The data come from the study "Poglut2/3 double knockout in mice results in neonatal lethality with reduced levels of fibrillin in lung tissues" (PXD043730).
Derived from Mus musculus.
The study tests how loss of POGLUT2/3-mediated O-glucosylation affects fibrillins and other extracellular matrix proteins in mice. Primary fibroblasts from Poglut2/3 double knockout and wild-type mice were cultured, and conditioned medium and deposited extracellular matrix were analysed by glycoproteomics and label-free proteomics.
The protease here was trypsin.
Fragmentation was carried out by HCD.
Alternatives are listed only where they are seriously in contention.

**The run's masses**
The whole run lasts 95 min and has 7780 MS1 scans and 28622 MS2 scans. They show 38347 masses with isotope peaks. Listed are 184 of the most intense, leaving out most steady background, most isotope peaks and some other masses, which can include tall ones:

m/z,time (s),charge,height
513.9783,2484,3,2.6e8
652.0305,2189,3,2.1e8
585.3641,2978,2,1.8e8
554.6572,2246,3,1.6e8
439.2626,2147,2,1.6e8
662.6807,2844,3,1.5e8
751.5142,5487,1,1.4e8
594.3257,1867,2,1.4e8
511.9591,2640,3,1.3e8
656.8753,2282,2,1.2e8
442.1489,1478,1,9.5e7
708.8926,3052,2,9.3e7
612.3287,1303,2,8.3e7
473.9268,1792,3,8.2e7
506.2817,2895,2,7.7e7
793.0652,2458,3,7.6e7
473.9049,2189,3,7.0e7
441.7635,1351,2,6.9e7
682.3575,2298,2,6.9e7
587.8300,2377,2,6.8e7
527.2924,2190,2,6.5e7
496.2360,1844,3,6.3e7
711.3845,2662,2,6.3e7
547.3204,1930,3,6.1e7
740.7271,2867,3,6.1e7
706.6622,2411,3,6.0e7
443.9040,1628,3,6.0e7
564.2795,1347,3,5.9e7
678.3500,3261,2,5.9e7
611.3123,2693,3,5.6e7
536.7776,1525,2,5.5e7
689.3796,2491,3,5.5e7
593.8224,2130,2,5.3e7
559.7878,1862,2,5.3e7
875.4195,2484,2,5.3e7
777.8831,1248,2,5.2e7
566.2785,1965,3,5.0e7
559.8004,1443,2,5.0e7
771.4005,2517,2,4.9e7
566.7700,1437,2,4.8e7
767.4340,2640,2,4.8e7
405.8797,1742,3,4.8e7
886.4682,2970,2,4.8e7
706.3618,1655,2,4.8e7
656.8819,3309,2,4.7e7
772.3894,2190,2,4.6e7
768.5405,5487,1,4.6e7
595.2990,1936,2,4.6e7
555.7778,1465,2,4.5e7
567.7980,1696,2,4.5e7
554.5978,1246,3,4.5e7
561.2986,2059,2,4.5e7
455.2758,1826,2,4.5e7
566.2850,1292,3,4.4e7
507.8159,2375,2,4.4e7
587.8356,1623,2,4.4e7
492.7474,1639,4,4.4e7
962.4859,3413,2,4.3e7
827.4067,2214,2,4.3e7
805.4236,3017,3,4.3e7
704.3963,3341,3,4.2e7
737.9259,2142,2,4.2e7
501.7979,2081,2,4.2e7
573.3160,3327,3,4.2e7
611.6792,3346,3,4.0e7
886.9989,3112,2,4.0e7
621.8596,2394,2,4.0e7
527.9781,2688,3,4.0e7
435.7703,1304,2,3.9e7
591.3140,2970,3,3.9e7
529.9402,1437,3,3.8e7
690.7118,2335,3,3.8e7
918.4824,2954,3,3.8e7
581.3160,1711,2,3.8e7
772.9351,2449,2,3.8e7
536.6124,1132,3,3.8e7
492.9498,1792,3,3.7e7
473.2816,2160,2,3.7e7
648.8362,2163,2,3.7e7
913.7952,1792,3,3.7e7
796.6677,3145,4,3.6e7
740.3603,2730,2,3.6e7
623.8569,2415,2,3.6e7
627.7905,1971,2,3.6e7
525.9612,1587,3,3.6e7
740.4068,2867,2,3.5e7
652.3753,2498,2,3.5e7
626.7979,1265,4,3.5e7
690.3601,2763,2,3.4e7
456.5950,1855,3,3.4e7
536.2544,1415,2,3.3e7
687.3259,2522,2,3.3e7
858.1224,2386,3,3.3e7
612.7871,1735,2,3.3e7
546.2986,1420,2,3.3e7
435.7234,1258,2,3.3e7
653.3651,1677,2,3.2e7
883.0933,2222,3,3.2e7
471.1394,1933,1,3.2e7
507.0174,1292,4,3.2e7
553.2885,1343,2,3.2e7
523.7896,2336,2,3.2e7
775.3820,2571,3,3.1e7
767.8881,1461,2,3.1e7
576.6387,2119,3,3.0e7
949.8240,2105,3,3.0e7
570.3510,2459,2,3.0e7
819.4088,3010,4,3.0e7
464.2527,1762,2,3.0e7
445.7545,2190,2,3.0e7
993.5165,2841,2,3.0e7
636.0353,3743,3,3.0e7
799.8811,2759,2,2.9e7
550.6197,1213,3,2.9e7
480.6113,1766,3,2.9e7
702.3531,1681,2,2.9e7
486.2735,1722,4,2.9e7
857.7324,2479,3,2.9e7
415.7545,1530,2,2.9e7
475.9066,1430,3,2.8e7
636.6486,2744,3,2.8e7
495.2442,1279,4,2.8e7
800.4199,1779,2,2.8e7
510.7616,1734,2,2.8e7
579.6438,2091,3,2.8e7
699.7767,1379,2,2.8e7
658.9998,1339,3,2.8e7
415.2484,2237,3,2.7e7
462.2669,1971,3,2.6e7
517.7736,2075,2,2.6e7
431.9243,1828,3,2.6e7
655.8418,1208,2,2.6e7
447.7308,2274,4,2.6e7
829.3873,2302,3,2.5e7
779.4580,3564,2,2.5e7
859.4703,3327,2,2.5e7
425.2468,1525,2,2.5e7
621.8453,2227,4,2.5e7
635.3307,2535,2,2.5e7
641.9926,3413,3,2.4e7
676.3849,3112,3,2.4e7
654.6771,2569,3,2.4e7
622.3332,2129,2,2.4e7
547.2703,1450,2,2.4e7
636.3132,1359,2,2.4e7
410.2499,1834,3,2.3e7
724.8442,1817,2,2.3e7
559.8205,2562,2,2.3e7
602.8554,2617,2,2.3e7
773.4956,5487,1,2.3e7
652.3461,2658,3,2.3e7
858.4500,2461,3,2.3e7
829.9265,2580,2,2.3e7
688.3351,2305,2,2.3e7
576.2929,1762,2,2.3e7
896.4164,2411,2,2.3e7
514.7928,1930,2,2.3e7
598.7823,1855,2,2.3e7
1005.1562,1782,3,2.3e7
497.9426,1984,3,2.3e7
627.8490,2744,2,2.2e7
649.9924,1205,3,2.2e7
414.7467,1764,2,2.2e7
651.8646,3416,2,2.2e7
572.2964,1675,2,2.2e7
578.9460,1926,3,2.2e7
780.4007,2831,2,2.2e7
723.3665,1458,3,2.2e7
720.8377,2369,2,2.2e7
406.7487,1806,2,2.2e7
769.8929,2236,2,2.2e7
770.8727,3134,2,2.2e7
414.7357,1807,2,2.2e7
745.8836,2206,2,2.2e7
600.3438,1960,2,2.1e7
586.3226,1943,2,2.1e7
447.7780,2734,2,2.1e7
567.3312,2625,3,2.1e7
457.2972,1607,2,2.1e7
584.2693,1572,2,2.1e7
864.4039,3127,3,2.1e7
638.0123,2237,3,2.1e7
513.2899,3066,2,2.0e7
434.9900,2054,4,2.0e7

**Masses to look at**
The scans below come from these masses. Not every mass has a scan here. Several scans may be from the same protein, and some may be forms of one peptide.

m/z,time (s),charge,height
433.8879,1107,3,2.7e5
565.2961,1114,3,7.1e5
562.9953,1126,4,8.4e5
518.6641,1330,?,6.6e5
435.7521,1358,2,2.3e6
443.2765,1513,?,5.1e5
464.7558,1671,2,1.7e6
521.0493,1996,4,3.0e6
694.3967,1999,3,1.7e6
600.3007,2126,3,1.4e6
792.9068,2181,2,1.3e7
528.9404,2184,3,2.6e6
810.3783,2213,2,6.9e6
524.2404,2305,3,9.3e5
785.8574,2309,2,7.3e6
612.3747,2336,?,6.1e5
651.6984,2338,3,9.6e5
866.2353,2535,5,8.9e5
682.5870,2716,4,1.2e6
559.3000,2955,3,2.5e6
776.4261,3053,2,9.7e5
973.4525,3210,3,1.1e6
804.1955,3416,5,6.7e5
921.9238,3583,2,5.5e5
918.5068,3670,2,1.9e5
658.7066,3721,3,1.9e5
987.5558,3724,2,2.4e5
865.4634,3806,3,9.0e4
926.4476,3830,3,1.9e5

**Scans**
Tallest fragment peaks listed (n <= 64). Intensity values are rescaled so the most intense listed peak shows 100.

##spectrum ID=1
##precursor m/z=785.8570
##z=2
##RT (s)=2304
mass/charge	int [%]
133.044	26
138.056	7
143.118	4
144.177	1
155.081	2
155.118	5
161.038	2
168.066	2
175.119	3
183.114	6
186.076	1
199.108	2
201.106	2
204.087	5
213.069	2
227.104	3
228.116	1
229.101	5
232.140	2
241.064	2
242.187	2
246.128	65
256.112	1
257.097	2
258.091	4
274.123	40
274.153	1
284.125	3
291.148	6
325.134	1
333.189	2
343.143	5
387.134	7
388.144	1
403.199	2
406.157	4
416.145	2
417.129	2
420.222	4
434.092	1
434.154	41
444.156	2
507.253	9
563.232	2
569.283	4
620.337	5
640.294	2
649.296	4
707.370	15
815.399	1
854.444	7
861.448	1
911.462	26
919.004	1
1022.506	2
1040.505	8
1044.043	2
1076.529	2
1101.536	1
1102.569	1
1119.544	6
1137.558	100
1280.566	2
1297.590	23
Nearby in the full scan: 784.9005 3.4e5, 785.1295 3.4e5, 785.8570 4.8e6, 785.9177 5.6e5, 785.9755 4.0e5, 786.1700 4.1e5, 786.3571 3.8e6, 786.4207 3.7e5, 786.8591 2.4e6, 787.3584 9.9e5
What each peak is: 133.044 a_1, 175.119 y_1, 199.108 PE-CO internal, 227.104 PE internal, 232.140 y_2, 246.128 a_2, 256.112 b_2-H2O, 258.091 C[+57.0215]P internal, 274.123 b_2, 284.125 PEG internal, 333.189 y_3, 387.134 C[+57.0215]PE internal, 403.199 y_4-NH3, 406.157 a_3, 416.145 b_3-H2O, 420.222 y_4, 434.154 b_3, 444.156 C[+57.0215]PEG internal, 507.253 y_5, 569.283 y_11 2+, 620.337 y_6, 640.294 y_12-H2O 2+, 649.296 y_12 2+, 707.370 y_7, 854.444 y_8, 911.462 y_9, 1040.505 y_10, 1119.544 y_11-H2O, 1137.558 y_11, 1280.566 y_12-NH3, 1297.590 y_12
Candidates, best first:
#1 C[+57.0215]LC[+57.0215]PEGFSLSSTGR: almost certain, 99%
Protein: Fibrillin-1 (Fbn1, Q61554)

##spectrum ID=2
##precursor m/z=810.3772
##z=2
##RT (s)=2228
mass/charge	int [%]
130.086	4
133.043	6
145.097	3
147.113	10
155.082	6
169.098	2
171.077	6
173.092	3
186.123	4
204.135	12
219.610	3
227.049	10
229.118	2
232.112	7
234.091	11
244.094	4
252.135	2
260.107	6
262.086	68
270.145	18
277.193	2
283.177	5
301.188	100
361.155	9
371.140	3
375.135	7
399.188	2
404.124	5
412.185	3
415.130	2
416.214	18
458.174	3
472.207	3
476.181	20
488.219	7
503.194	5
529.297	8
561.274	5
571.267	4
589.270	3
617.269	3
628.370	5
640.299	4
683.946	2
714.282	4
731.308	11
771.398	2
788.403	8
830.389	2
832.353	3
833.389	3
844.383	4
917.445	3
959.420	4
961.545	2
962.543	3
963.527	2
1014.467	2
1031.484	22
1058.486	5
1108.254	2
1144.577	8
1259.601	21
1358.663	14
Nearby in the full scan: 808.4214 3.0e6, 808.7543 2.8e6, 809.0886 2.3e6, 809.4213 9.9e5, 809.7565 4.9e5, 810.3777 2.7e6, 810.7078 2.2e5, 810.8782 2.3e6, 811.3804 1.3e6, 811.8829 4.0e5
What each peak is: 130.086 y_1-NH3, 133.043 Imm-C(cam), 147.113 y_1, 155.082 PG internal, 186.123 y_2-H2O, 204.135 y_2, 229.118 DI internal, 232.112 C[+57.0215]V-CO internal, 234.091 a_2, 244.094 NE internal, 260.107 C[+57.0215]V internal, 262.086 b_2, 283.177 y_3-H2O, 301.188 y_3, 361.155 b_3, 375.135 C[+57.0215]VD internal, 399.188 y_4-NH3, 404.124 NEC[+57.0215] internal, 416.214 y_4, 458.174 b_4-H2O, 472.207 DINE internal, 476.181 b_4, 488.219 C[+57.0215]VDI internal, 503.194 NEC[+57.0215]V internal, 529.297 y_5, 561.274 a_5, 589.270 b_5, 628.370 y_6, 788.403 y_7, 832.353 b_7, 917.445 y_8, 1014.467 y_9-NH3, 1031.484 y_9, 1144.577 y_10, 1259.601 y_11, 1358.663 y_12
Candidates, best first:
#1 TC[+57.0215]VDINEC[+57.0215]VLDPGK: almost certain, 99%
Protein: Fibrillin-1 (Fbn1, Q61554)

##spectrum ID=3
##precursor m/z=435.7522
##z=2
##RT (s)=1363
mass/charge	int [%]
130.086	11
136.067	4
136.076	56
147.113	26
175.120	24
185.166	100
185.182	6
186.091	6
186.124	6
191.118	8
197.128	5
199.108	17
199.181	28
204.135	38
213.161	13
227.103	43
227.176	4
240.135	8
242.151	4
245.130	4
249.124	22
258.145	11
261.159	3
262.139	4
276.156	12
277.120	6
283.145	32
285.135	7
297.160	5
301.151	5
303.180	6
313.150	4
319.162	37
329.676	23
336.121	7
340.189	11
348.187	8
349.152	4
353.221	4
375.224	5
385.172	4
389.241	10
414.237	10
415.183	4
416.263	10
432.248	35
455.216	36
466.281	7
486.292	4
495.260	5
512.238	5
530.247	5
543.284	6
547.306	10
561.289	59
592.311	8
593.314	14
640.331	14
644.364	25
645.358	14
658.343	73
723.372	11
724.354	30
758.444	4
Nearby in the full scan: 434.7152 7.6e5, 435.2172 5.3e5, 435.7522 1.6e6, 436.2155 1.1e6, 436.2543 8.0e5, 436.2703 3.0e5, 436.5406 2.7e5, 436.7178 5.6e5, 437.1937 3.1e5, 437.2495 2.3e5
What each peak is: 130.086 y_1-NH3, 147.113 y_1, 185.166 a_2, 213.161 b_2, 258.145 y_2-H2O, 276.156 y_2, 329.676 y_6 2+, 415.183 PSTE internal, 512.238 PPSTE internal, 543.284 y_5-H2O, 561.289 y_5, 640.331 y_6-H2O, 658.343 y_6
Candidates, best first:
#1 VLPPSTEK: about even, 55%
Protein: Uncharacterized protein KIAA1671 (Kiaa1671, Q8BRV5), if the peptide is right

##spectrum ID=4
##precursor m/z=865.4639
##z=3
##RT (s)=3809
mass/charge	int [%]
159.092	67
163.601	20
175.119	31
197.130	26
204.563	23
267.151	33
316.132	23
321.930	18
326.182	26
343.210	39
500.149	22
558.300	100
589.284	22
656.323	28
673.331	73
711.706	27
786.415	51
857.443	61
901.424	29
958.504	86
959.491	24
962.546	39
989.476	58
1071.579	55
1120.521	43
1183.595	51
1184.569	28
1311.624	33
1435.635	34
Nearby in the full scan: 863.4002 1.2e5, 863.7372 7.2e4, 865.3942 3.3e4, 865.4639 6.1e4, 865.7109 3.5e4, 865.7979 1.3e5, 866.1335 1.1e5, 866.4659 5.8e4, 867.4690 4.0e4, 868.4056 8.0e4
What each peak is: 159.092 Imm-W, 175.119 y_1, 316.132 WE internal, 326.182 y_3-NH3, 343.210 y_3, 558.300 y_6, 656.323 b_11 2+, 673.331 y_7, 786.415 y_8, 857.443 y_9, 958.504 y_10, 1071.579 y_11, 1183.595 b_10, 1311.624 b_11
Candidates, best first:
#1 ALDWEREPSVQLVLTALDGGTPAR: highly likely, 90%
Protein: Protocadherin gamma-C3 (Pcdhgc3, Q91XX1)

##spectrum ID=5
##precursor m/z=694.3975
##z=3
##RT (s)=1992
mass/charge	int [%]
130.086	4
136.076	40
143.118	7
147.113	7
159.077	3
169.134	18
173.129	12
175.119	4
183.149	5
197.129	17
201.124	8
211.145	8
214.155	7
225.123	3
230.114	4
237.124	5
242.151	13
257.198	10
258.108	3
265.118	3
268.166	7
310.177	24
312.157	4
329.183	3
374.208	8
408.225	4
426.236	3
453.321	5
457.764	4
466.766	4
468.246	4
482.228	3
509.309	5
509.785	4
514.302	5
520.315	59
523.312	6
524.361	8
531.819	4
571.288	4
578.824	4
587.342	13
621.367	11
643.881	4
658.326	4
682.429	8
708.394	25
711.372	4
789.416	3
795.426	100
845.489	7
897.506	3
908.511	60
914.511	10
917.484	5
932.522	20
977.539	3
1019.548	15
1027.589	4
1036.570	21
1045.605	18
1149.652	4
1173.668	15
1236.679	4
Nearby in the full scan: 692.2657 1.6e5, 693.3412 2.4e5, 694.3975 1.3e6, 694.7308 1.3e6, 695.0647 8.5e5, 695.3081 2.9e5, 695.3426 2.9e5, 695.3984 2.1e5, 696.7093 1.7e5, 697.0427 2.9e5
What each peak is: 130.086 y_1-NH3, 136.076 Imm-Y, 147.113 y_1, 159.077 GT internal, 169.134 PV-CO internal, 173.129 SL-CO internal, 183.149 PL-CO internal, 197.129 PV internal, 201.124 SL internal, 211.145 PL internal, 214.155 LQ-CO internal, 230.114 AGT internal, 237.124 TY-CO internal, 242.151 LQ internal, 257.198 b_2, 265.118 TY internal, 268.166 PVA internal, 310.177 y_2, 329.183 SLQ internal, 374.208 PLY internal, 426.236 PVAGT internal, 453.321 b_4, 457.764 b_9-H2O 2+, 466.766 b_9 2+, 509.785 y_9-H2O 2+, 514.302 b_10-H2O 2+, 520.315 y_4, 523.312 b_10 2+, 524.361 b_5, 578.824 b_11-NH3 2+, 587.342 b_11 2+, 621.367 y_5, 643.881 b_12 2+, 682.429 b_7, 708.394 y_6, 795.426 y_7, 845.489 b_8, 908.511 y_8, 914.511 b_9-H2O, 932.522 b_9, 1019.548 y_9-NH3, 1027.589 b_10-H2O, 1036.570 y_9, 1045.605 b_10, 1149.652 y_10, 1173.668 b_11, 1236.679 y_11
Candidates, best first:
#1 KKPVAGTYSLQISSTPLYK: almost certain, 99%
Protein: Fibrillin-1 (Fbn1, Q61554)

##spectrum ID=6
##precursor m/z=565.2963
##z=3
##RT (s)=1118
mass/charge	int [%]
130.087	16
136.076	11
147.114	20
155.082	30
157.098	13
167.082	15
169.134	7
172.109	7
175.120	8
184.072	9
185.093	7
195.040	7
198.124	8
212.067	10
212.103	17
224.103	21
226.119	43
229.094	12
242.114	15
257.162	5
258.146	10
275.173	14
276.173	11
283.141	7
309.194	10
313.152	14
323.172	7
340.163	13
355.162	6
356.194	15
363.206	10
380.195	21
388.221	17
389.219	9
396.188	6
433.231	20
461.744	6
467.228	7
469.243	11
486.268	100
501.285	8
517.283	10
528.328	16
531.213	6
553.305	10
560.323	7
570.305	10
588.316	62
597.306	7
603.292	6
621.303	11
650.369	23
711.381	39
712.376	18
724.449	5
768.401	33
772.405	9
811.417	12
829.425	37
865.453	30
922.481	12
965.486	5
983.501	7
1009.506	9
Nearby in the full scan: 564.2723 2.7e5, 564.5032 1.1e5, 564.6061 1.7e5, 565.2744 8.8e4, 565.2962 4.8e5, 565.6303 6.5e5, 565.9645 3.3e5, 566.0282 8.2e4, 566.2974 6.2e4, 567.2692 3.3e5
What each peak is: 130.087 y_1-NH3, 147.114 y_1, 155.082 PG internal, 157.098 SP-CO internal, 167.082 SP-H2O internal, 185.093 SP internal, 198.124 PQ-CO internal, 212.103 PN internal, 224.103 SPG-H2O internal, 226.119 PQ internal, 242.114 SPG internal, 257.162 y_2-H2O, 258.146 y_2-NH3, 275.173 y_2, 276.173 b_2, 283.141 GPQ internal, 313.152 SPGA internal, 323.172 PQP internal, 340.163 QPN internal, 356.194 y_6 2+, 363.206 b_3, 380.195 PGPQ internal, 389.219 y_3, 396.188 PSGPG internal, 433.231 y_8 2+, 461.744 y_9 2+, 467.228 PGAPSG internal, 469.243 y_4-NH3, 486.268 y_4, 517.283 b_5, 560.323 a_6, 570.305 b_6-H2O, 588.316 b_6, 597.306 y_5-NH3, 711.381 y_6, 768.401 y_7, 772.405 b_8, 811.417 b_9-H2O, 829.425 b_9, 865.453 y_8, 922.481 y_9, 965.486 b_11-H2O, 983.501 b_11, 1009.506 y_10
Candidates, best first:
#1 KFSPGAPSGPGPQPNQK: almost certain, 99%
Protein: Zyxin (Zyx, Q62523)

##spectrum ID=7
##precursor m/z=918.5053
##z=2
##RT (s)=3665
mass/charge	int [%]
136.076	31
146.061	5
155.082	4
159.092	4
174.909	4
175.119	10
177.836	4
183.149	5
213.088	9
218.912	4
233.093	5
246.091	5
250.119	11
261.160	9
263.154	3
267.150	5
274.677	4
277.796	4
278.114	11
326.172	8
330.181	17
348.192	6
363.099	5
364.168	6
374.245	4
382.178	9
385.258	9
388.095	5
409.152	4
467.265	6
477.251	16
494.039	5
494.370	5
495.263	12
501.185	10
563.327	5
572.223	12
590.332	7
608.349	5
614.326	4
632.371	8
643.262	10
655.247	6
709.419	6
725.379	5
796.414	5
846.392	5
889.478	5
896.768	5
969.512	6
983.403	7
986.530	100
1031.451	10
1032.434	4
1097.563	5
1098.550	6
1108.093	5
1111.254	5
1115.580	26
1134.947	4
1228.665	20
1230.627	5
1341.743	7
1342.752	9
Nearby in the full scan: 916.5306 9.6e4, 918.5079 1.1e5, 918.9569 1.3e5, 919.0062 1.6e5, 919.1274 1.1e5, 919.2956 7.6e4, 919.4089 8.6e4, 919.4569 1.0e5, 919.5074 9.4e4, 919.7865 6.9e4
What each peak is: 155.082 PG internal, 175.119 y_1, 261.160 FL internal, 330.181 b_3-H2O, 348.192 b_3, 364.168 SFF-H2O internal, 374.245 FLL internal, 382.178 SFF internal, 467.265 a_4, 477.251 b_4-H2O, 495.263 b_4, 590.332 b_5-H2O, 608.349 b_5, 632.371 y_6, 889.478 y_9, 969.512 y_10-NH3, 986.530 y_10, 1097.563 y_11-H2O, 1098.550 y_11-NH3, 1115.580 y_11, 1228.665 y_12, 1341.743 y_13, 1342.752 y_13 13C
Candidates, best first:
#1 LSFFLLEPGAETGLVSR: almost certain, 98%
Protein: Protocadherin gamma-C3 (Pcdhgc3, Q91XX1)

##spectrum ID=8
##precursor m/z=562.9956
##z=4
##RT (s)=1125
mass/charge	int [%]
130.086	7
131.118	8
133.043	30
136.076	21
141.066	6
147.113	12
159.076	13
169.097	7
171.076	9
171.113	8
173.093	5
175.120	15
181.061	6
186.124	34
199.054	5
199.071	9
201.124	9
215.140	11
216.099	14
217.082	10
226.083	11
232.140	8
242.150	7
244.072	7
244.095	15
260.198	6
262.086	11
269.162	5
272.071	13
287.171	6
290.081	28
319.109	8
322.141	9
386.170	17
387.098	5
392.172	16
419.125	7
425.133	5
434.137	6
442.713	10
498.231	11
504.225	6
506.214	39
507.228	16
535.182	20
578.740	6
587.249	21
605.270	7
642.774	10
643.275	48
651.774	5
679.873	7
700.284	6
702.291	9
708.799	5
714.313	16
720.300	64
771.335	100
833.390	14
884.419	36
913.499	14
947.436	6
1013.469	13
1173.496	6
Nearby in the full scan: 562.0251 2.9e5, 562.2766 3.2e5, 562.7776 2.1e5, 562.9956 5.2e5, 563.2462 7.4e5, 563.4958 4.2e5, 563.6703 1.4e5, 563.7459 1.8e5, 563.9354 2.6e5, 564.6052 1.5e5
What each peak is: 133.043 Imm-C(cam), 141.066 TG-H2O internal, 159.076 TG internal, 169.097 b_2-NH3, 171.113 IG internal, 175.120 y_1, 186.124 b_2, 199.071 TD-H2O internal, 216.099 NE-CO internal, 217.082 TD internal, 226.083 NE-H2O internal, 232.140 y_2, 242.150 IGA internal, 244.095 NE internal, 262.086 C[+57.0215]T internal, 269.162 b_3-H2O, 272.071 EC[+57.0215]-H2O internal, 287.171 b_3, 290.081 EC[+57.0215] internal, 319.109 TGC[+57.0215] internal, 322.141 y_5 2+, 386.170 y_7 2+, 392.172 y_3, 419.125 EC[+57.0215]E internal, 434.137 GC[+57.0215]TD internal, 442.713 y_8 2+, 498.231 y_9-H2O 2+, 504.225 b_5, 506.214 y_4, 507.228 y_9 2+, 578.740 y_10-NH3 2+, 587.249 y_10 2+, 605.270 b_6, 642.774 y_11-H2O 2+, 643.275 y_5, 651.774 y_11 2+, 700.284 y_12-NH3 2+, 702.291 b_7-H2O, 708.799 y_12 2+, 714.313 y_6, 720.300 b_7, 771.335 y_7, 833.390 b_8, 884.419 y_8, 947.436 b_9, 1013.469 y_9, 1173.496 y_10
Candidates, best first:
#1 GKTGC[+57.0215]TDINEC[+57.0215]EIGAHNC[+57.0215]GR: almost certain, 99%
Protein: Fibrillin-1 (Fbn1, Q61554)

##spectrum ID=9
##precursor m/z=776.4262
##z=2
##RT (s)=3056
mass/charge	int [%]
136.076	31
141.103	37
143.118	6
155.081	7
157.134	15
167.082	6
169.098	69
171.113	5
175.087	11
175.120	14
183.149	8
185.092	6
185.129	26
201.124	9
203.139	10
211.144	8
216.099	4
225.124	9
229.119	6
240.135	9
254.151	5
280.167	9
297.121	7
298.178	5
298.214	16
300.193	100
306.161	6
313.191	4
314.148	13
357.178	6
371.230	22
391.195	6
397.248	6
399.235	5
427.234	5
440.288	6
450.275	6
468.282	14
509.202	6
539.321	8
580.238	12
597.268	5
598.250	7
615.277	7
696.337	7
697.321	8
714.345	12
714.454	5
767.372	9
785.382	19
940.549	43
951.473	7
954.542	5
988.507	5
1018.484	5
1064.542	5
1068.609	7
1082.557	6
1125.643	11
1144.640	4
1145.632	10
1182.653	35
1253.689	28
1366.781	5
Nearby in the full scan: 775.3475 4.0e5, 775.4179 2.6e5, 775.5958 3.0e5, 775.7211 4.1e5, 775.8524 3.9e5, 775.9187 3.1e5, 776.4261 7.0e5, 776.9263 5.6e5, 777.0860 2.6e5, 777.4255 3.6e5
What each peak is: 185.129 y_2-H2O, 203.139 y_2, 240.135 APA internal, 280.167 PSL-H2O internal, 297.121 b_3-NH3, 298.178 PSL internal, 300.193 y_3, 314.148 b_3, 371.230 y_4, 397.248 PSLV internal, 468.282 PSLVA internal, 597.268 b_6-H2O, 598.250 b_6-NH3, 615.277 b_6, 696.337 b_7-H2O, 697.321 b_7-NH3, 714.345 b_7, 767.372 b_8-H2O, 785.382 b_8, 1064.542 b_11-H2O, 1082.557 b_11
Candidates, best first:
#1 QGQETAVAPSLVAPAL: almost certain, 99%
Protein: Microtubule-associated protein RP/EB family member 1 (Mapre1, Q61166)

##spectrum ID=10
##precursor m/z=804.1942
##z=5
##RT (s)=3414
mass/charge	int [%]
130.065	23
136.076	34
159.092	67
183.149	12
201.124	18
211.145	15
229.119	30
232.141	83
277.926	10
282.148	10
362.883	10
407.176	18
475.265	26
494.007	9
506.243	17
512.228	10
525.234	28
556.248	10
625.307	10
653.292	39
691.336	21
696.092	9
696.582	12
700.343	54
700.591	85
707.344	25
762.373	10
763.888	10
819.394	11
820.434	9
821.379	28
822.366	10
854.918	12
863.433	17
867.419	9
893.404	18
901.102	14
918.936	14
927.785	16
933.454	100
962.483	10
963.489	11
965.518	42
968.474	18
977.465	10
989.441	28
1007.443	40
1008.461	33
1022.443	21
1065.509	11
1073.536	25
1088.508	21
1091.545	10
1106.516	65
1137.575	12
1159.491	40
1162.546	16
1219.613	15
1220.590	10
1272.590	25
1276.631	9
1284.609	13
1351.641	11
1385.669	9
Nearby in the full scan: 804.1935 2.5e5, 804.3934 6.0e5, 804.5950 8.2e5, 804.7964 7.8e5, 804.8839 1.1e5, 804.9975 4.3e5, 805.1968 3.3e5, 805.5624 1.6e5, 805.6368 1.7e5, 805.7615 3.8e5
What each peak is: 136.076 Imm-Y, 159.092 y_4 3+, 183.149 LP-CO internal, 201.124 a_2, 211.145 LP internal, 229.119 b_2, 232.141 y_2, 282.148 PPS internal, 407.176 GYW internal, 475.265 y_4, 506.243 VGYW internal, 525.234 PPSQD internal, 653.292 PPSQDQ internal, 691.336 y_6, 821.379 b_8, 893.404 y_8, 901.102 y_24 3+, 918.936 y_16 2+, 933.454 y_25 3+, 968.474 y_17 2+, 989.441 b_9-H2O, 1007.443 b_9, 1022.443 y_9, 1073.536 y_19 2+, 1088.508 b_10-H2O, 1106.516 b_10, 1137.575 y_20 2+, 1159.491 y_10, 1219.613 b_11, 1272.590 y_11, 1385.669 y_12
Candidates, best first:
#1 LDGSEVGYWVLPPSQDQPLVEANHLLHESDTDKDGR: almost certain, 99%
Protein: Reticulocalbin-3 (Rcn3, Q8BH97)

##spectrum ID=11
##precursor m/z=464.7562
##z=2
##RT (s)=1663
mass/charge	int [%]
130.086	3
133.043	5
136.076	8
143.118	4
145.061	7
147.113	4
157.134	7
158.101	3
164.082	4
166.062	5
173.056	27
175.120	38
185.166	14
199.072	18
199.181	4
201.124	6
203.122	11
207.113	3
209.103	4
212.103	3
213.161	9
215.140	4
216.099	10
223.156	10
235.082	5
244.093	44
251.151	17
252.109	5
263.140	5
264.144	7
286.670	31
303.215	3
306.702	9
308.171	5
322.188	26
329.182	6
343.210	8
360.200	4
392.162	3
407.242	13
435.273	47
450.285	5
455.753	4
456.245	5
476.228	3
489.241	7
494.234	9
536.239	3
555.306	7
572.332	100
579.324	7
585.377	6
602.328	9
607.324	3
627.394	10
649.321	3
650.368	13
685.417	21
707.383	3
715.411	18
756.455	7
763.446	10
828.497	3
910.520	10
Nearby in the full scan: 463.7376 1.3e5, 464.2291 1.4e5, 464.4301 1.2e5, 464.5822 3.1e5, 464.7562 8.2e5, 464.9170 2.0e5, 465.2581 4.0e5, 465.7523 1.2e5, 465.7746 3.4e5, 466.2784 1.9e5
What each peak is: 175.120 y_1, 216.099 a_3, 244.093 b_3, 286.670 y_5 2+, 343.210 y_6 2+, 455.753 p-H2O 2+, 456.245 p-NH3 2+, 555.306 y_5-NH3, 572.332 y_5, 685.417 y_6
Candidates, best first:
#1 GGELPGSRR: more likely than not, 75%
Protein: PHD finger protein 24 (Phf24, Q80TL4), if the peptide is right

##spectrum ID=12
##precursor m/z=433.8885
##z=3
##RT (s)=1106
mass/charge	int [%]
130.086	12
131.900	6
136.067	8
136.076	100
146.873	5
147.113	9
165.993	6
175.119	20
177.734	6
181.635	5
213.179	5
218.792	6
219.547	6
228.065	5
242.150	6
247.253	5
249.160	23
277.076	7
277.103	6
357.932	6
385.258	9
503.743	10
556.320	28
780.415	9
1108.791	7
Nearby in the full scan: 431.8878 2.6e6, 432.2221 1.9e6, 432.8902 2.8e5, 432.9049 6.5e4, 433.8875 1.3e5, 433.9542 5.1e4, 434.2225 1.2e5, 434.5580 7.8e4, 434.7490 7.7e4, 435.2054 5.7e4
What each peak is: 136.076 Imm-Y, 175.119 y_1, 242.150 LQ internal, 249.160 a_2, 385.258 y_3, 503.743 y_9-NH3 2+, 556.320 y_5, 780.415 y_7
Candidates, best first:
#1 YLQDSHGNPLR: more likely than not, 75%
Protein: Fibronectin type III domain-containing protein 1 (Fndc1, A0A6I8MWX0), if the peptide is right

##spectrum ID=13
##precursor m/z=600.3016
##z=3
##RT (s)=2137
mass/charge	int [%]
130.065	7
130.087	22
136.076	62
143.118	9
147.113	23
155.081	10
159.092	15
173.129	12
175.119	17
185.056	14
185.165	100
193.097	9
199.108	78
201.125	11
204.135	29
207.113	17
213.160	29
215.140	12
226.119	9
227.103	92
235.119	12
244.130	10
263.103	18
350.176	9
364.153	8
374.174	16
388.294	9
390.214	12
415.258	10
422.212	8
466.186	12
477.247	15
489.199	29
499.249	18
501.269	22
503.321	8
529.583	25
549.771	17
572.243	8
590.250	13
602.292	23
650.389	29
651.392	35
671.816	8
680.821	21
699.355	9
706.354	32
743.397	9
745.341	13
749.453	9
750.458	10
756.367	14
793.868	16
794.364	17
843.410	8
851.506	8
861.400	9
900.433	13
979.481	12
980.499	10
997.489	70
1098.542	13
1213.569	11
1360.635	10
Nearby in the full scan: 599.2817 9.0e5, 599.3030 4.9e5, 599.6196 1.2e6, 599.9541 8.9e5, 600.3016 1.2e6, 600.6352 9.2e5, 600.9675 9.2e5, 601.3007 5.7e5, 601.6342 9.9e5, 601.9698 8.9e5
What each peak is: 130.087 y_1-NH3, 147.113 y_1, 155.081 PG internal, 159.092 Imm-W, 185.165 a_2, 199.108 TP internal, 204.135 y_2, 213.160 b_2, 227.103 PE internal, 263.103 FD internal, 364.153 FDT internal, 374.174 PEF internal, 390.214 y_3, 422.212 y_7 2+, 477.247 y_4, 489.199 PEFD internal, 499.249 y_9 2+, 529.583 y_14 3+, 549.771 y_10 2+, 590.250 PEFDT internal, 671.816 y_12-H2O 2+, 680.821 y_12 2+, 706.354 y_6, 745.341 y_13 2+, 793.868 y_14 2+, 794.364 y_14 2+ 13C, 843.410 y_7, 900.433 y_8, 979.481 y_9-H2O, 997.489 y_9, 1098.542 y_10, 1213.569 y_11, 1360.635 y_12
Candidates, best first:
#1 VIPEFDTPGHTQSWGK: almost certain, 99%
Protein: Beta-hexosaminidase subunit beta (Hexb, P20060)
Likely co-fragmented peptide: DDPHAC[+57.0215]YSTVFDKLK, 3+, precursor 599.29. Ions: 388.294 y_3, 503.321 y_4, 650.389 y_5, 749.453 y_6

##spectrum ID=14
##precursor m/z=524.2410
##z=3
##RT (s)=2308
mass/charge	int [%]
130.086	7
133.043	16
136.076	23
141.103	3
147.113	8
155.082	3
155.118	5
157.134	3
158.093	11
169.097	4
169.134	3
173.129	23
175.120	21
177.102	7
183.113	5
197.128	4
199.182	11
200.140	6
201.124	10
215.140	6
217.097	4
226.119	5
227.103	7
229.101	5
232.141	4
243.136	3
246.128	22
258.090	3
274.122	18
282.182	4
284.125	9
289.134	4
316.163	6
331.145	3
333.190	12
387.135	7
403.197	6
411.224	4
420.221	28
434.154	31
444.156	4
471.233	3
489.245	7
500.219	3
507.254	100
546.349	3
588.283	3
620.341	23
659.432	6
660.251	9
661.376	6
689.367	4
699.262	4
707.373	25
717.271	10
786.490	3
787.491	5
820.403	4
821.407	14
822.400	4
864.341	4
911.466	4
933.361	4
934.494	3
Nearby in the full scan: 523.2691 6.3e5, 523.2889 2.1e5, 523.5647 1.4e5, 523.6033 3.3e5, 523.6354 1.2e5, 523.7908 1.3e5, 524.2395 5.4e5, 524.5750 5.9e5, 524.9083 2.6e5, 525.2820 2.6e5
Same neutral mass as scan 1, in a different charge state and at about the same time. Recurring here: scan 1's y_1, y_2, y_3, y_4, y_5, y_6, y_7 and y_9.
What each peak is: 133.043 a_1, 158.093 y_1-NH3, 173.129 SL-CO internal, 175.120 y_1, 183.113 SL-H2O internal, 201.124 SL internal, 227.103 PE internal, 232.141 y_2, 246.128 a_2, 258.090 C[+57.0215]P internal, 274.122 b_2, 284.125 PEG internal, 316.163 y_3-NH3, 333.190 y_3, 387.135 C[+57.0215]PE internal, 403.197 y_4-NH3, 420.221 y_4, 434.154 b_3, 444.156 C[+57.0215]PEG internal, 489.245 y_5-H2O, 500.219 LC[+57.0215]PE internal, 507.254 y_5, 620.341 y_6, 660.251 b_5, 689.367 y_7-H2O, 699.262 b_6-H2O, 707.373 y_7, 717.271 b_6, 864.341 b_7, 911.466 y_9, 933.361 b_8-H2O
Candidates, best first:
#1 C[+57.0215]LC[+57.0215]PEGFSLSSTGR: almost certain, 99%
Protein: Fibrillin-1 (Fbn1, Q61554)

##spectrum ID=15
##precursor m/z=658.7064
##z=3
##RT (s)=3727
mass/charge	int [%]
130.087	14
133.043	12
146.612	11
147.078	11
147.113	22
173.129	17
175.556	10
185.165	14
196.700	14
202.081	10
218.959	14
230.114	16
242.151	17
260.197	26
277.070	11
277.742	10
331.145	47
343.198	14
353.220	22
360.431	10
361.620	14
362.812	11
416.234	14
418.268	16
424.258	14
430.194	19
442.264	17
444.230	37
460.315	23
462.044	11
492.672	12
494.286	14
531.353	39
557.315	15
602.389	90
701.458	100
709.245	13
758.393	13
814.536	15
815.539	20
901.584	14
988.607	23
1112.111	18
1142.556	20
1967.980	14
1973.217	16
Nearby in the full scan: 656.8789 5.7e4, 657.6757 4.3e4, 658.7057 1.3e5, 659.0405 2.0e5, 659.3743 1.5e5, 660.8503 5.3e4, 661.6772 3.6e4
What each peak is: 130.087 y_1-NH3, 133.043 Imm-C(cam), 147.113 y_1, 202.081 SGG internal, 230.114 AAS internal, 242.151 VAA internal, 260.197 y_2, 331.145 b_3, 343.198 AASL internal, 416.234 a_4, 444.230 b_4, 460.315 y_4, 531.353 y_5, 557.315 b_5, 602.389 y_6, 701.458 y_7, 758.393 b_8, 814.536 y_8, 988.607 y_10, 1142.556 b_12-H2O
Candidates, best first:
#1 IGC[+57.0215]LLSGGLDSSLVAASLLK: almost certain, 99%
Protein: Asparagine synthetase [glutamine-hydrolyzing] (Asns, Q61024)

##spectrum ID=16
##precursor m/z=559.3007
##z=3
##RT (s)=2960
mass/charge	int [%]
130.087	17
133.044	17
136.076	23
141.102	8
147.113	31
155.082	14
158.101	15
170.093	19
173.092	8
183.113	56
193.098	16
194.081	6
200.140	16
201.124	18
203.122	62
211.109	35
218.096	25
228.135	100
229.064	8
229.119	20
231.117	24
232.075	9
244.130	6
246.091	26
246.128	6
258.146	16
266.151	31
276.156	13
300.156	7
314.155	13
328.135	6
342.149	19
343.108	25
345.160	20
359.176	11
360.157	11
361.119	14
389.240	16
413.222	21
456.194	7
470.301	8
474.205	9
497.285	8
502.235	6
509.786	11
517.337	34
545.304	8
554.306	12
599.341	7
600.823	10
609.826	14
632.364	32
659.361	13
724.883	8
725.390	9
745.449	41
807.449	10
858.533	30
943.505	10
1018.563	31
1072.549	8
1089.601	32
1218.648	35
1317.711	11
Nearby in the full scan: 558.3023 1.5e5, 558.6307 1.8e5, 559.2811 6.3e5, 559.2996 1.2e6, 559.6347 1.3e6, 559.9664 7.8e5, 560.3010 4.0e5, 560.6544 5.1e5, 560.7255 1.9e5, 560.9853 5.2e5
What each peak is: 130.087 y_1-NH3, 133.044 Imm-C(cam), 147.113 y_1, 200.140 a_2, 201.124 VE-CO internal, 203.122 MV-CO internal, 211.109 b_2-NH3, 218.096 NM-CO internal, 228.135 b_2, 229.119 VE internal, 231.117 MV internal, 232.075 AC[+57.0215] internal, 244.130 DK internal, 246.091 NM internal, 258.146 y_2-H2O, 276.156 y_2, 300.156 VEA internal, 342.149 b_3-NH3, 343.108 EAC[+57.0215]-H2O internal, 345.160 NMV internal, 359.176 b_3, 361.119 EAC[+57.0215] internal, 389.240 y_3, 470.301 LLDK internal, 474.205 NMVE internal, 502.235 C[+57.0215]LLD internal, 509.786 y_8 2+, 517.337 y_4, 545.304 y_9 2+, 600.823 y_10-H2O 2+, 609.826 y_10 2+, 632.364 y_5, 659.361 y_11 2+, 724.883 y_12 2+, 725.390 y_12 2+ 13C, 745.449 y_6, 858.533 y_7, 1018.563 y_8, 1089.601 y_9, 1218.648 y_10, 1317.711 y_11
Candidates, best first:
#1 LNMVEAC[+57.0215]LLDKLEK: almost certain, 99%
Protein: Gamma-interferon-inducible lysosomal thiol reductase (Ifi30, Q9ESY9)

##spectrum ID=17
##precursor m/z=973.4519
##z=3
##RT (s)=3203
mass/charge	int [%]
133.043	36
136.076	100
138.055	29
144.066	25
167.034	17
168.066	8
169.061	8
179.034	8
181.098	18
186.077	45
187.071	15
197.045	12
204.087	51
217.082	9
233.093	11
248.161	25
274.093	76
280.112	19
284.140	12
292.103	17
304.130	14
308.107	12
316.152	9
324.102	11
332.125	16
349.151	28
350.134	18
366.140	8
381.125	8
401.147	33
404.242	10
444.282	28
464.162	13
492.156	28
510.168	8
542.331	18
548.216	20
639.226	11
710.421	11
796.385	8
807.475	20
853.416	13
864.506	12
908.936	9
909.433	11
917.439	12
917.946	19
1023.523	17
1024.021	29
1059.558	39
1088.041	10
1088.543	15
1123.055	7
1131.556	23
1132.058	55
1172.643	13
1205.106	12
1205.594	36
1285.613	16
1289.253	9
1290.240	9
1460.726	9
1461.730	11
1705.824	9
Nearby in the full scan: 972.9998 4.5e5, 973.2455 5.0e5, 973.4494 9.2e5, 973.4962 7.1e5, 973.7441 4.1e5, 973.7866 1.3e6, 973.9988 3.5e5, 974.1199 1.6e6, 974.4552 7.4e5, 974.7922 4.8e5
What each peak is: 133.043 Imm-C(cam), 136.076 Imm-Y, 169.061 b_2-H2O, 187.071 b_2, 248.161 y_2, 316.152 SEV internal, 332.125 b_3-H2O, 350.134 b_3, 381.125 GYC[+57.0215] internal, 444.282 y_4, 492.156 b_4-H2O, 510.168 b_4, 639.226 b_5-H2O, 796.385 y_14 2+, 853.416 y_15 2+, 908.936 y_16-NH3 2+, 909.433 y_16-NH3 2+ 13C, 917.439 y_16 2+, 917.946 y_16 2+ 13C, 1023.523 y_18 2+, 1024.021 y_18 2+ 13C, 1059.558 y_10, 1088.041 y_19 2+, 1088.543 y_19 2+ 13C, 1123.055 y_20-NH3 2+, 1131.556 y_20 2+, 1132.058 y_20 2+ 13C, 1172.643 y_11, 1205.106 y_21 2+, 1460.726 y_13, 1461.730 y_13 13C, 1705.824 y_15
Candidates, best first:
#1 EGYC[+57.0215]FSEVLQNMC[+57.0215]QIGSSNRNPVTK: almost certain, 99%
Protein: Fibrillin-1 (Fbn1, Q61554)

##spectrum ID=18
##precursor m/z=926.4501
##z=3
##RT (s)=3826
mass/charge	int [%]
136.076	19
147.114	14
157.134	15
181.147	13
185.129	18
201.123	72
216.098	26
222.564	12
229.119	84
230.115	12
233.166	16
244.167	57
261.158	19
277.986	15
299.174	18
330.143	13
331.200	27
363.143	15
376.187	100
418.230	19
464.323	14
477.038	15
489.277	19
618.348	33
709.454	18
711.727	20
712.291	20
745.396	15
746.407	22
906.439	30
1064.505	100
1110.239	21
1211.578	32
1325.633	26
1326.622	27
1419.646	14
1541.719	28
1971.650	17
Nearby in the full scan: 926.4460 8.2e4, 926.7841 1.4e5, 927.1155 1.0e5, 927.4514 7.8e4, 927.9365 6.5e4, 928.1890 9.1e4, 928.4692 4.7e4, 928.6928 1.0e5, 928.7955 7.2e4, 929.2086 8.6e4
What each peak is: 136.076 Imm-Y, 147.114 y_1, 201.123 a_2, 216.098 SQ internal, 229.119 b_2, 244.167 y_2, 299.174 LQG internal, 330.143 SQN internal, 331.200 y_3, 376.187 b_3, 418.230 y_4, 489.277 b_4, 618.348 y_6, 745.396 b_7, 746.407 y_7, 906.439 y_8, 1064.505 y_10, 1211.578 y_11, 1325.633 y_12
Candidates, best first:
#1 DLFLQGAYDTISQNFGTC[+57.0215]QSLSSPK: almost certain, 99%
Protein: Dipeptidyl peptidase 2 (Dpp7, Q9ET22)

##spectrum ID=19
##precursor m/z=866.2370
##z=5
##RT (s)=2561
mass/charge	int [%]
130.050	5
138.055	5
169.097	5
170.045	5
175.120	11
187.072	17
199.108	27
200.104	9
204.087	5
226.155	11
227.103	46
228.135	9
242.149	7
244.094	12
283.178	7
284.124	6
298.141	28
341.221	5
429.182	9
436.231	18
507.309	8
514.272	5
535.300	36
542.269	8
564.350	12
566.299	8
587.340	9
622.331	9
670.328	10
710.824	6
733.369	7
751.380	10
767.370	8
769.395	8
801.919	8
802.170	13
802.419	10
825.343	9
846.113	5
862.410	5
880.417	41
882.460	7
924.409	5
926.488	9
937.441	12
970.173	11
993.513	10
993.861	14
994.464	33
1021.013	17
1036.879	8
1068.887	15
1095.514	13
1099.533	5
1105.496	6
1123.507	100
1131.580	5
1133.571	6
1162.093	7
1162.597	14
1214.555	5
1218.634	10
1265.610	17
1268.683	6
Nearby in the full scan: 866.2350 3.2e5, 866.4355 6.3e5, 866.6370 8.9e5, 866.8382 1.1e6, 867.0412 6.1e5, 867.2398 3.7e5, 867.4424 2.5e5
What each peak is: nothing assigned
Candidates, best first: no confident match

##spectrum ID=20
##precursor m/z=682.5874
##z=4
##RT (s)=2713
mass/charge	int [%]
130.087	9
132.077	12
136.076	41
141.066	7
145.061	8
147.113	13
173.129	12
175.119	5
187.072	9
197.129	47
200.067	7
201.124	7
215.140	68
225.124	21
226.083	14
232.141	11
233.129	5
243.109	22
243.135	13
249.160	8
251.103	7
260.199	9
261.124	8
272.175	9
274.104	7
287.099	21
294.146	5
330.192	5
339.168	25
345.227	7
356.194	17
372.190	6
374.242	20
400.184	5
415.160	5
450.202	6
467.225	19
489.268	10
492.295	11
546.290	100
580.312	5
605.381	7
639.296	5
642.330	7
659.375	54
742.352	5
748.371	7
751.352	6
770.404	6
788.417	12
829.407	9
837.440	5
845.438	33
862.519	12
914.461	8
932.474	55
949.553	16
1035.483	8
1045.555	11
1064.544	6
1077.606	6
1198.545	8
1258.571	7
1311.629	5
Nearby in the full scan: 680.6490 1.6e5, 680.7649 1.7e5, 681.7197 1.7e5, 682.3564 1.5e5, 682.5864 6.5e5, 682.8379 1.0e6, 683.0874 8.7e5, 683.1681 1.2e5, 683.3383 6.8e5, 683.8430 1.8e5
What each peak is: 130.087 y_1-NH3, 136.076 Imm-Y, 145.061 SG internal, 147.113 y_1, 173.129 LS-CO internal, 187.072 GE internal, 201.124 LS internal, 215.140 a_2, 225.124 b_2-H2O, 243.109 NQ internal, 243.135 b_2, 260.199 y_2, 274.104 SGE internal, 287.099 GDN internal, 330.192 y_6 2+, 339.168 b_3-H2O, 356.194 LNQ internal, 374.242 y_3, 400.184 LGDN internal, 467.225 b_4-H2O, 489.268 y_4, 546.290 y_5, 580.312 b_5-H2O, 659.375 y_6, 748.371 y_19 3+, 751.352 b_12-H2O 2+, 770.404 y_7-H2O, 788.417 y_7, 845.438 y_8, 914.461 y_9-H2O, 932.474 y_9, 1045.555 y_10, 1258.571 b_10-H2O
Candidates, best first:
#1 ELNQLEDRYDKDYLSGELGDNLK: almost certain, 99%
Protein: Fibrillin-1 (Fbn1, Q61554)

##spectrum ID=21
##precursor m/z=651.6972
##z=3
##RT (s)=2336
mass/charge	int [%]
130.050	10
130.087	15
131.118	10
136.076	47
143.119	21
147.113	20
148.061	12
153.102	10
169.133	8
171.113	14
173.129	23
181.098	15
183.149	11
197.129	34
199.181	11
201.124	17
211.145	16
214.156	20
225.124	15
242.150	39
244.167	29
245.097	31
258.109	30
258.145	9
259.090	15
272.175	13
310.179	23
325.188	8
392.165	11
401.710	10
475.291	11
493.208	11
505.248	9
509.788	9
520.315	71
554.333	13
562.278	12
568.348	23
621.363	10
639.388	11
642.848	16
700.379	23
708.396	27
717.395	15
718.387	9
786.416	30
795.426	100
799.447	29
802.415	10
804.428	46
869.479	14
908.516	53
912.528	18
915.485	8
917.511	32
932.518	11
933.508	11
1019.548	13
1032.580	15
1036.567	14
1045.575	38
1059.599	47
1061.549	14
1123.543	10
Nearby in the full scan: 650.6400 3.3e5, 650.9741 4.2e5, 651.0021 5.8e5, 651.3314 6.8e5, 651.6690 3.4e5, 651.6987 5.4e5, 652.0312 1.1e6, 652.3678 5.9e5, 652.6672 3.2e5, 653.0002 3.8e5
Compared with scan 5, the neutral mass is about 128.10 Da lighter. Recurring here: that scan's y_1, y_2, y_4, y_5, y_6, y_7, y_8 and y_9. Moved by the same mass: scan 5's b_7 to 554.333 (b_6 here), b_8 to 717.395 (b_7 here), b_9 to 804.428 (b_8 here), b_10 to 917.511 (b_9 here), b_11 to 1045.575 (b_10 here).
What each peak is: 130.087 y_1-NH3, 136.076 Imm-Y, 143.119 VA-CO internal, 147.113 y_1, 169.133 PV-CO internal, 171.113 VA internal, 173.129 SL-CO internal, 183.149 PL-CO internal, 197.129 PV internal, 201.124 SL internal, 211.145 PL internal, 214.156 LQ-CO internal, 242.150 LQ internal, 310.179 y_2, 325.188 PVAG internal, 509.788 y_9-H2O 2+, 520.315 y_4, 554.333 b_6, 621.363 y_5, 700.379 y_12 2+, 708.396 y_6, 717.395 b_7, 786.416 b_8-H2O, 795.426 y_7, 804.428 b_8, 908.516 y_8, 917.511 b_9, 1019.548 y_9-NH3, 1036.567 y_9, 1045.575 b_10
Candidates, best first:
#1 KPVAGTYSLQISSTPLYK: almost certain, 99%
Protein: Fibrillin-1 (Fbn1, Q61554)

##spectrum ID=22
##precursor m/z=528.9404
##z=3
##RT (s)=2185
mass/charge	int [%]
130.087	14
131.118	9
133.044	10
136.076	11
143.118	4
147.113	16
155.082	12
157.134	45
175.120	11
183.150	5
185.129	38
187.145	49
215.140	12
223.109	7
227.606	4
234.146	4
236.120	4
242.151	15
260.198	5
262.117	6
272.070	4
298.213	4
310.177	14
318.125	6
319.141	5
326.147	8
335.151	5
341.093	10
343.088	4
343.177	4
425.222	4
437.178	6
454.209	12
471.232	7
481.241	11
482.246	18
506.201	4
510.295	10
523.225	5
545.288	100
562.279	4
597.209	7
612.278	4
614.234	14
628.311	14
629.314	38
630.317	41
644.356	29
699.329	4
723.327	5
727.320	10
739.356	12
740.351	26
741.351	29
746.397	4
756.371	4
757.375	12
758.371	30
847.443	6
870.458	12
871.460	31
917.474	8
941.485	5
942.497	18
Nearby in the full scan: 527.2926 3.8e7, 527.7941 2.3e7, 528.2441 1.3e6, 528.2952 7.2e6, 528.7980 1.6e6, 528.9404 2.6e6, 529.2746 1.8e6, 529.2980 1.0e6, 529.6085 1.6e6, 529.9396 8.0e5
What each peak is: 133.044 Imm-C(cam), 175.120 y_1, 187.145 a_2, 215.140 b_2, 318.125 y_2-NH3, 326.147 PGGN internal, 335.151 y_2, 454.209 PGGNQ internal, 545.288 y_4, 614.234 PGGNQC[+57.0215] internal, 644.356 y_5, 917.474 y_7
Candidates, best first:
#1 TLPGGNQC[+57.0215]IVPIC[+57.0215]R: highly likely, 90%
Protein: Fibrillin-1 (Fbn1, Q61554) (or a close relative)

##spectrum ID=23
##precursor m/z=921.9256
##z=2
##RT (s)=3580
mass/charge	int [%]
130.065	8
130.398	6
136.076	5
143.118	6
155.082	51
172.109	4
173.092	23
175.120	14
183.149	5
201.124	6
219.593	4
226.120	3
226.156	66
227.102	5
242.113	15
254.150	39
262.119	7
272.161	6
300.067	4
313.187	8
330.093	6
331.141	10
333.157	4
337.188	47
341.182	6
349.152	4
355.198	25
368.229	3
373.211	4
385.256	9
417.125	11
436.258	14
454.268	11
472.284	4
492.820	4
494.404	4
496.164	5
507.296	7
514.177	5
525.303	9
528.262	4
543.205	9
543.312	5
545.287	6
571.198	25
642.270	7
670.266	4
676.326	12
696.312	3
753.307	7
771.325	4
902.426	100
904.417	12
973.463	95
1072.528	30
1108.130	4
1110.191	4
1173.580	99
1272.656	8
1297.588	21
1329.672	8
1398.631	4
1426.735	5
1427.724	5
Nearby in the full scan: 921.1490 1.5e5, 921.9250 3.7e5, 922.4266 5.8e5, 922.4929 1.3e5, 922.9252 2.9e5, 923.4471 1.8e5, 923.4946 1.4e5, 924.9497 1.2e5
What each peak is: 155.082 PG internal, 175.120 y_1, 201.124 VT internal, 227.102 PE internal, 242.113 SPG internal, 254.150 PGV internal, 272.161 TVA internal, 330.093 b_2, 341.182 SPGV internal, 355.198 PGVT internal, 368.229 y_3-NH3, 385.256 y_3, 417.125 b_3, 454.268 PGVTV internal, 496.164 b_4-H2O, 514.177 b_4, 525.303 PGVTVA internal, 528.262 y_4-NH3, 543.205 a_5, 545.287 y_4, 571.198 b_5, 642.270 a_6, 670.266 b_6, 676.326 y_5, 753.307 b_7-H2O, 771.325 b_7, 902.426 y_7, 973.463 y_8, 1072.528 y_9, 1173.580 y_10, 1272.656 y_11, 1329.672 y_12, 1426.735 y_13
Candidates, best first:
#1 C[+39.9949]WSPGVTVAPEMC[+57.0215]PIR: more likely than not, 75%
Protein: Fibrillin-1 (Fbn1, Q61554), if the peptide is right

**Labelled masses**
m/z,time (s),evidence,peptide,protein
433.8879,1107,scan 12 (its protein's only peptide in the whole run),YLQDSHGNPLR (uncertain),"Fndc1, if the peptide is right (rests on one peptide)"
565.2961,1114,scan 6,KFSPGAPSGPGPQPNQK,Zyx
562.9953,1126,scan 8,GKTGC[+57.0215]TDINEC[+57.0215]EIGAHNC[+57.0215]GR,Fbn1
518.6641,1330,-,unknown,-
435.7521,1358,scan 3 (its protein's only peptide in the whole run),VLPPSTEK (uncertain),"Kiaa1671, if the peptide is right (rests on one peptide)"
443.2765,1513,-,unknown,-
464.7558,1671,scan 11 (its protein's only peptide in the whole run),GGELPGSRR (uncertain),"Phf24, if the peptide is right (rests on one peptide)"
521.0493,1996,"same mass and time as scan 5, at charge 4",KKPVAGTYSLQISSTPLYK,Fbn1
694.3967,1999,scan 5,KKPVAGTYSLQISSTPLYK,Fbn1
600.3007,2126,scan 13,VIPEFDTPGHTQSWGK,Hexb
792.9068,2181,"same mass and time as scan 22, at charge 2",TLPGGNQC[+57.0215]IVPIC[+57.0215]R,Fbn1 (or a close relative)
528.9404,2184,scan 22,TLPGGNQC[+57.0215]IVPIC[+57.0215]R,Fbn1 (or a close relative)
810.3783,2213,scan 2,TC[+57.0215]VDINEC[+57.0215]VLDPGK,Fbn1
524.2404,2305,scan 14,C[+57.0215]LC[+57.0215]PEGFSLSSTGR,Fbn1
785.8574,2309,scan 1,C[+57.0215]LC[+57.0215]PEGFSLSSTGR,Fbn1
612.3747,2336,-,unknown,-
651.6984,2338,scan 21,KPVAGTYSLQISSTPLYK,Fbn1
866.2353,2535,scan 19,unknown,-
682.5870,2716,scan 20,ELNQLEDRYDKDYLSGELGDNLK,Fbn1
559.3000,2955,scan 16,LNMVEAC[+57.0215]LLDKLEK,Ifi30
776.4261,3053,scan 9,QGQETAVAPSLVAPAL,Mapre1
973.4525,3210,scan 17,EGYC[+57.0215]FSEVLQNMC[+57.0215]QIGSSNRNPVTK,Fbn1
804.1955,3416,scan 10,LDGSEVGYWVLPPSQDQPLVEANHLLHESDTDKDGR,Rcn3
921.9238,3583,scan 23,C[+39.9949]WSPGVTVAPEMC[+57.0215]PIR (uncertain),"Fbn1, if the peptide is right"
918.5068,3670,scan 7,LSFFLLEPGAETGLVSR,Pcdhgc3
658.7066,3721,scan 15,IGC[+57.0215]LLSGGLDSSLVAASLLK,Asns
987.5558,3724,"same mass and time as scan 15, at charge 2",IGC[+57.0215]LLSGGLDSSLVAASLLK,Asns
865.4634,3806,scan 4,ALDWEREPSVQLVLTALDGGTPAR,Pcdhgc3
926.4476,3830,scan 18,DLFLQGAYDTISQNFGTC[+57.0215]QSLSSPK,Dpp7

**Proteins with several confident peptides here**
- Scans 1, 2, 5, 8, 14, 17, 20, 21 and 22: 8 peptides of Fibrillin-1 (Fbn1, Q61554). These scans cover residues 73-86, 1318-1337, 1972-1985, 2040-2053, 2338-2362, 2822-2840 and 2843-2865 of its 2873 residues. 1 of the peptides could also come from a close relative. Scan 23 may belong here too.
- Scans 4 and 7: 2 peptides of Protocadherin gamma-C3 (Pcdhgc3, Q91XX1). These scans cover residues 201-224 and 492-508 of its 934 residues.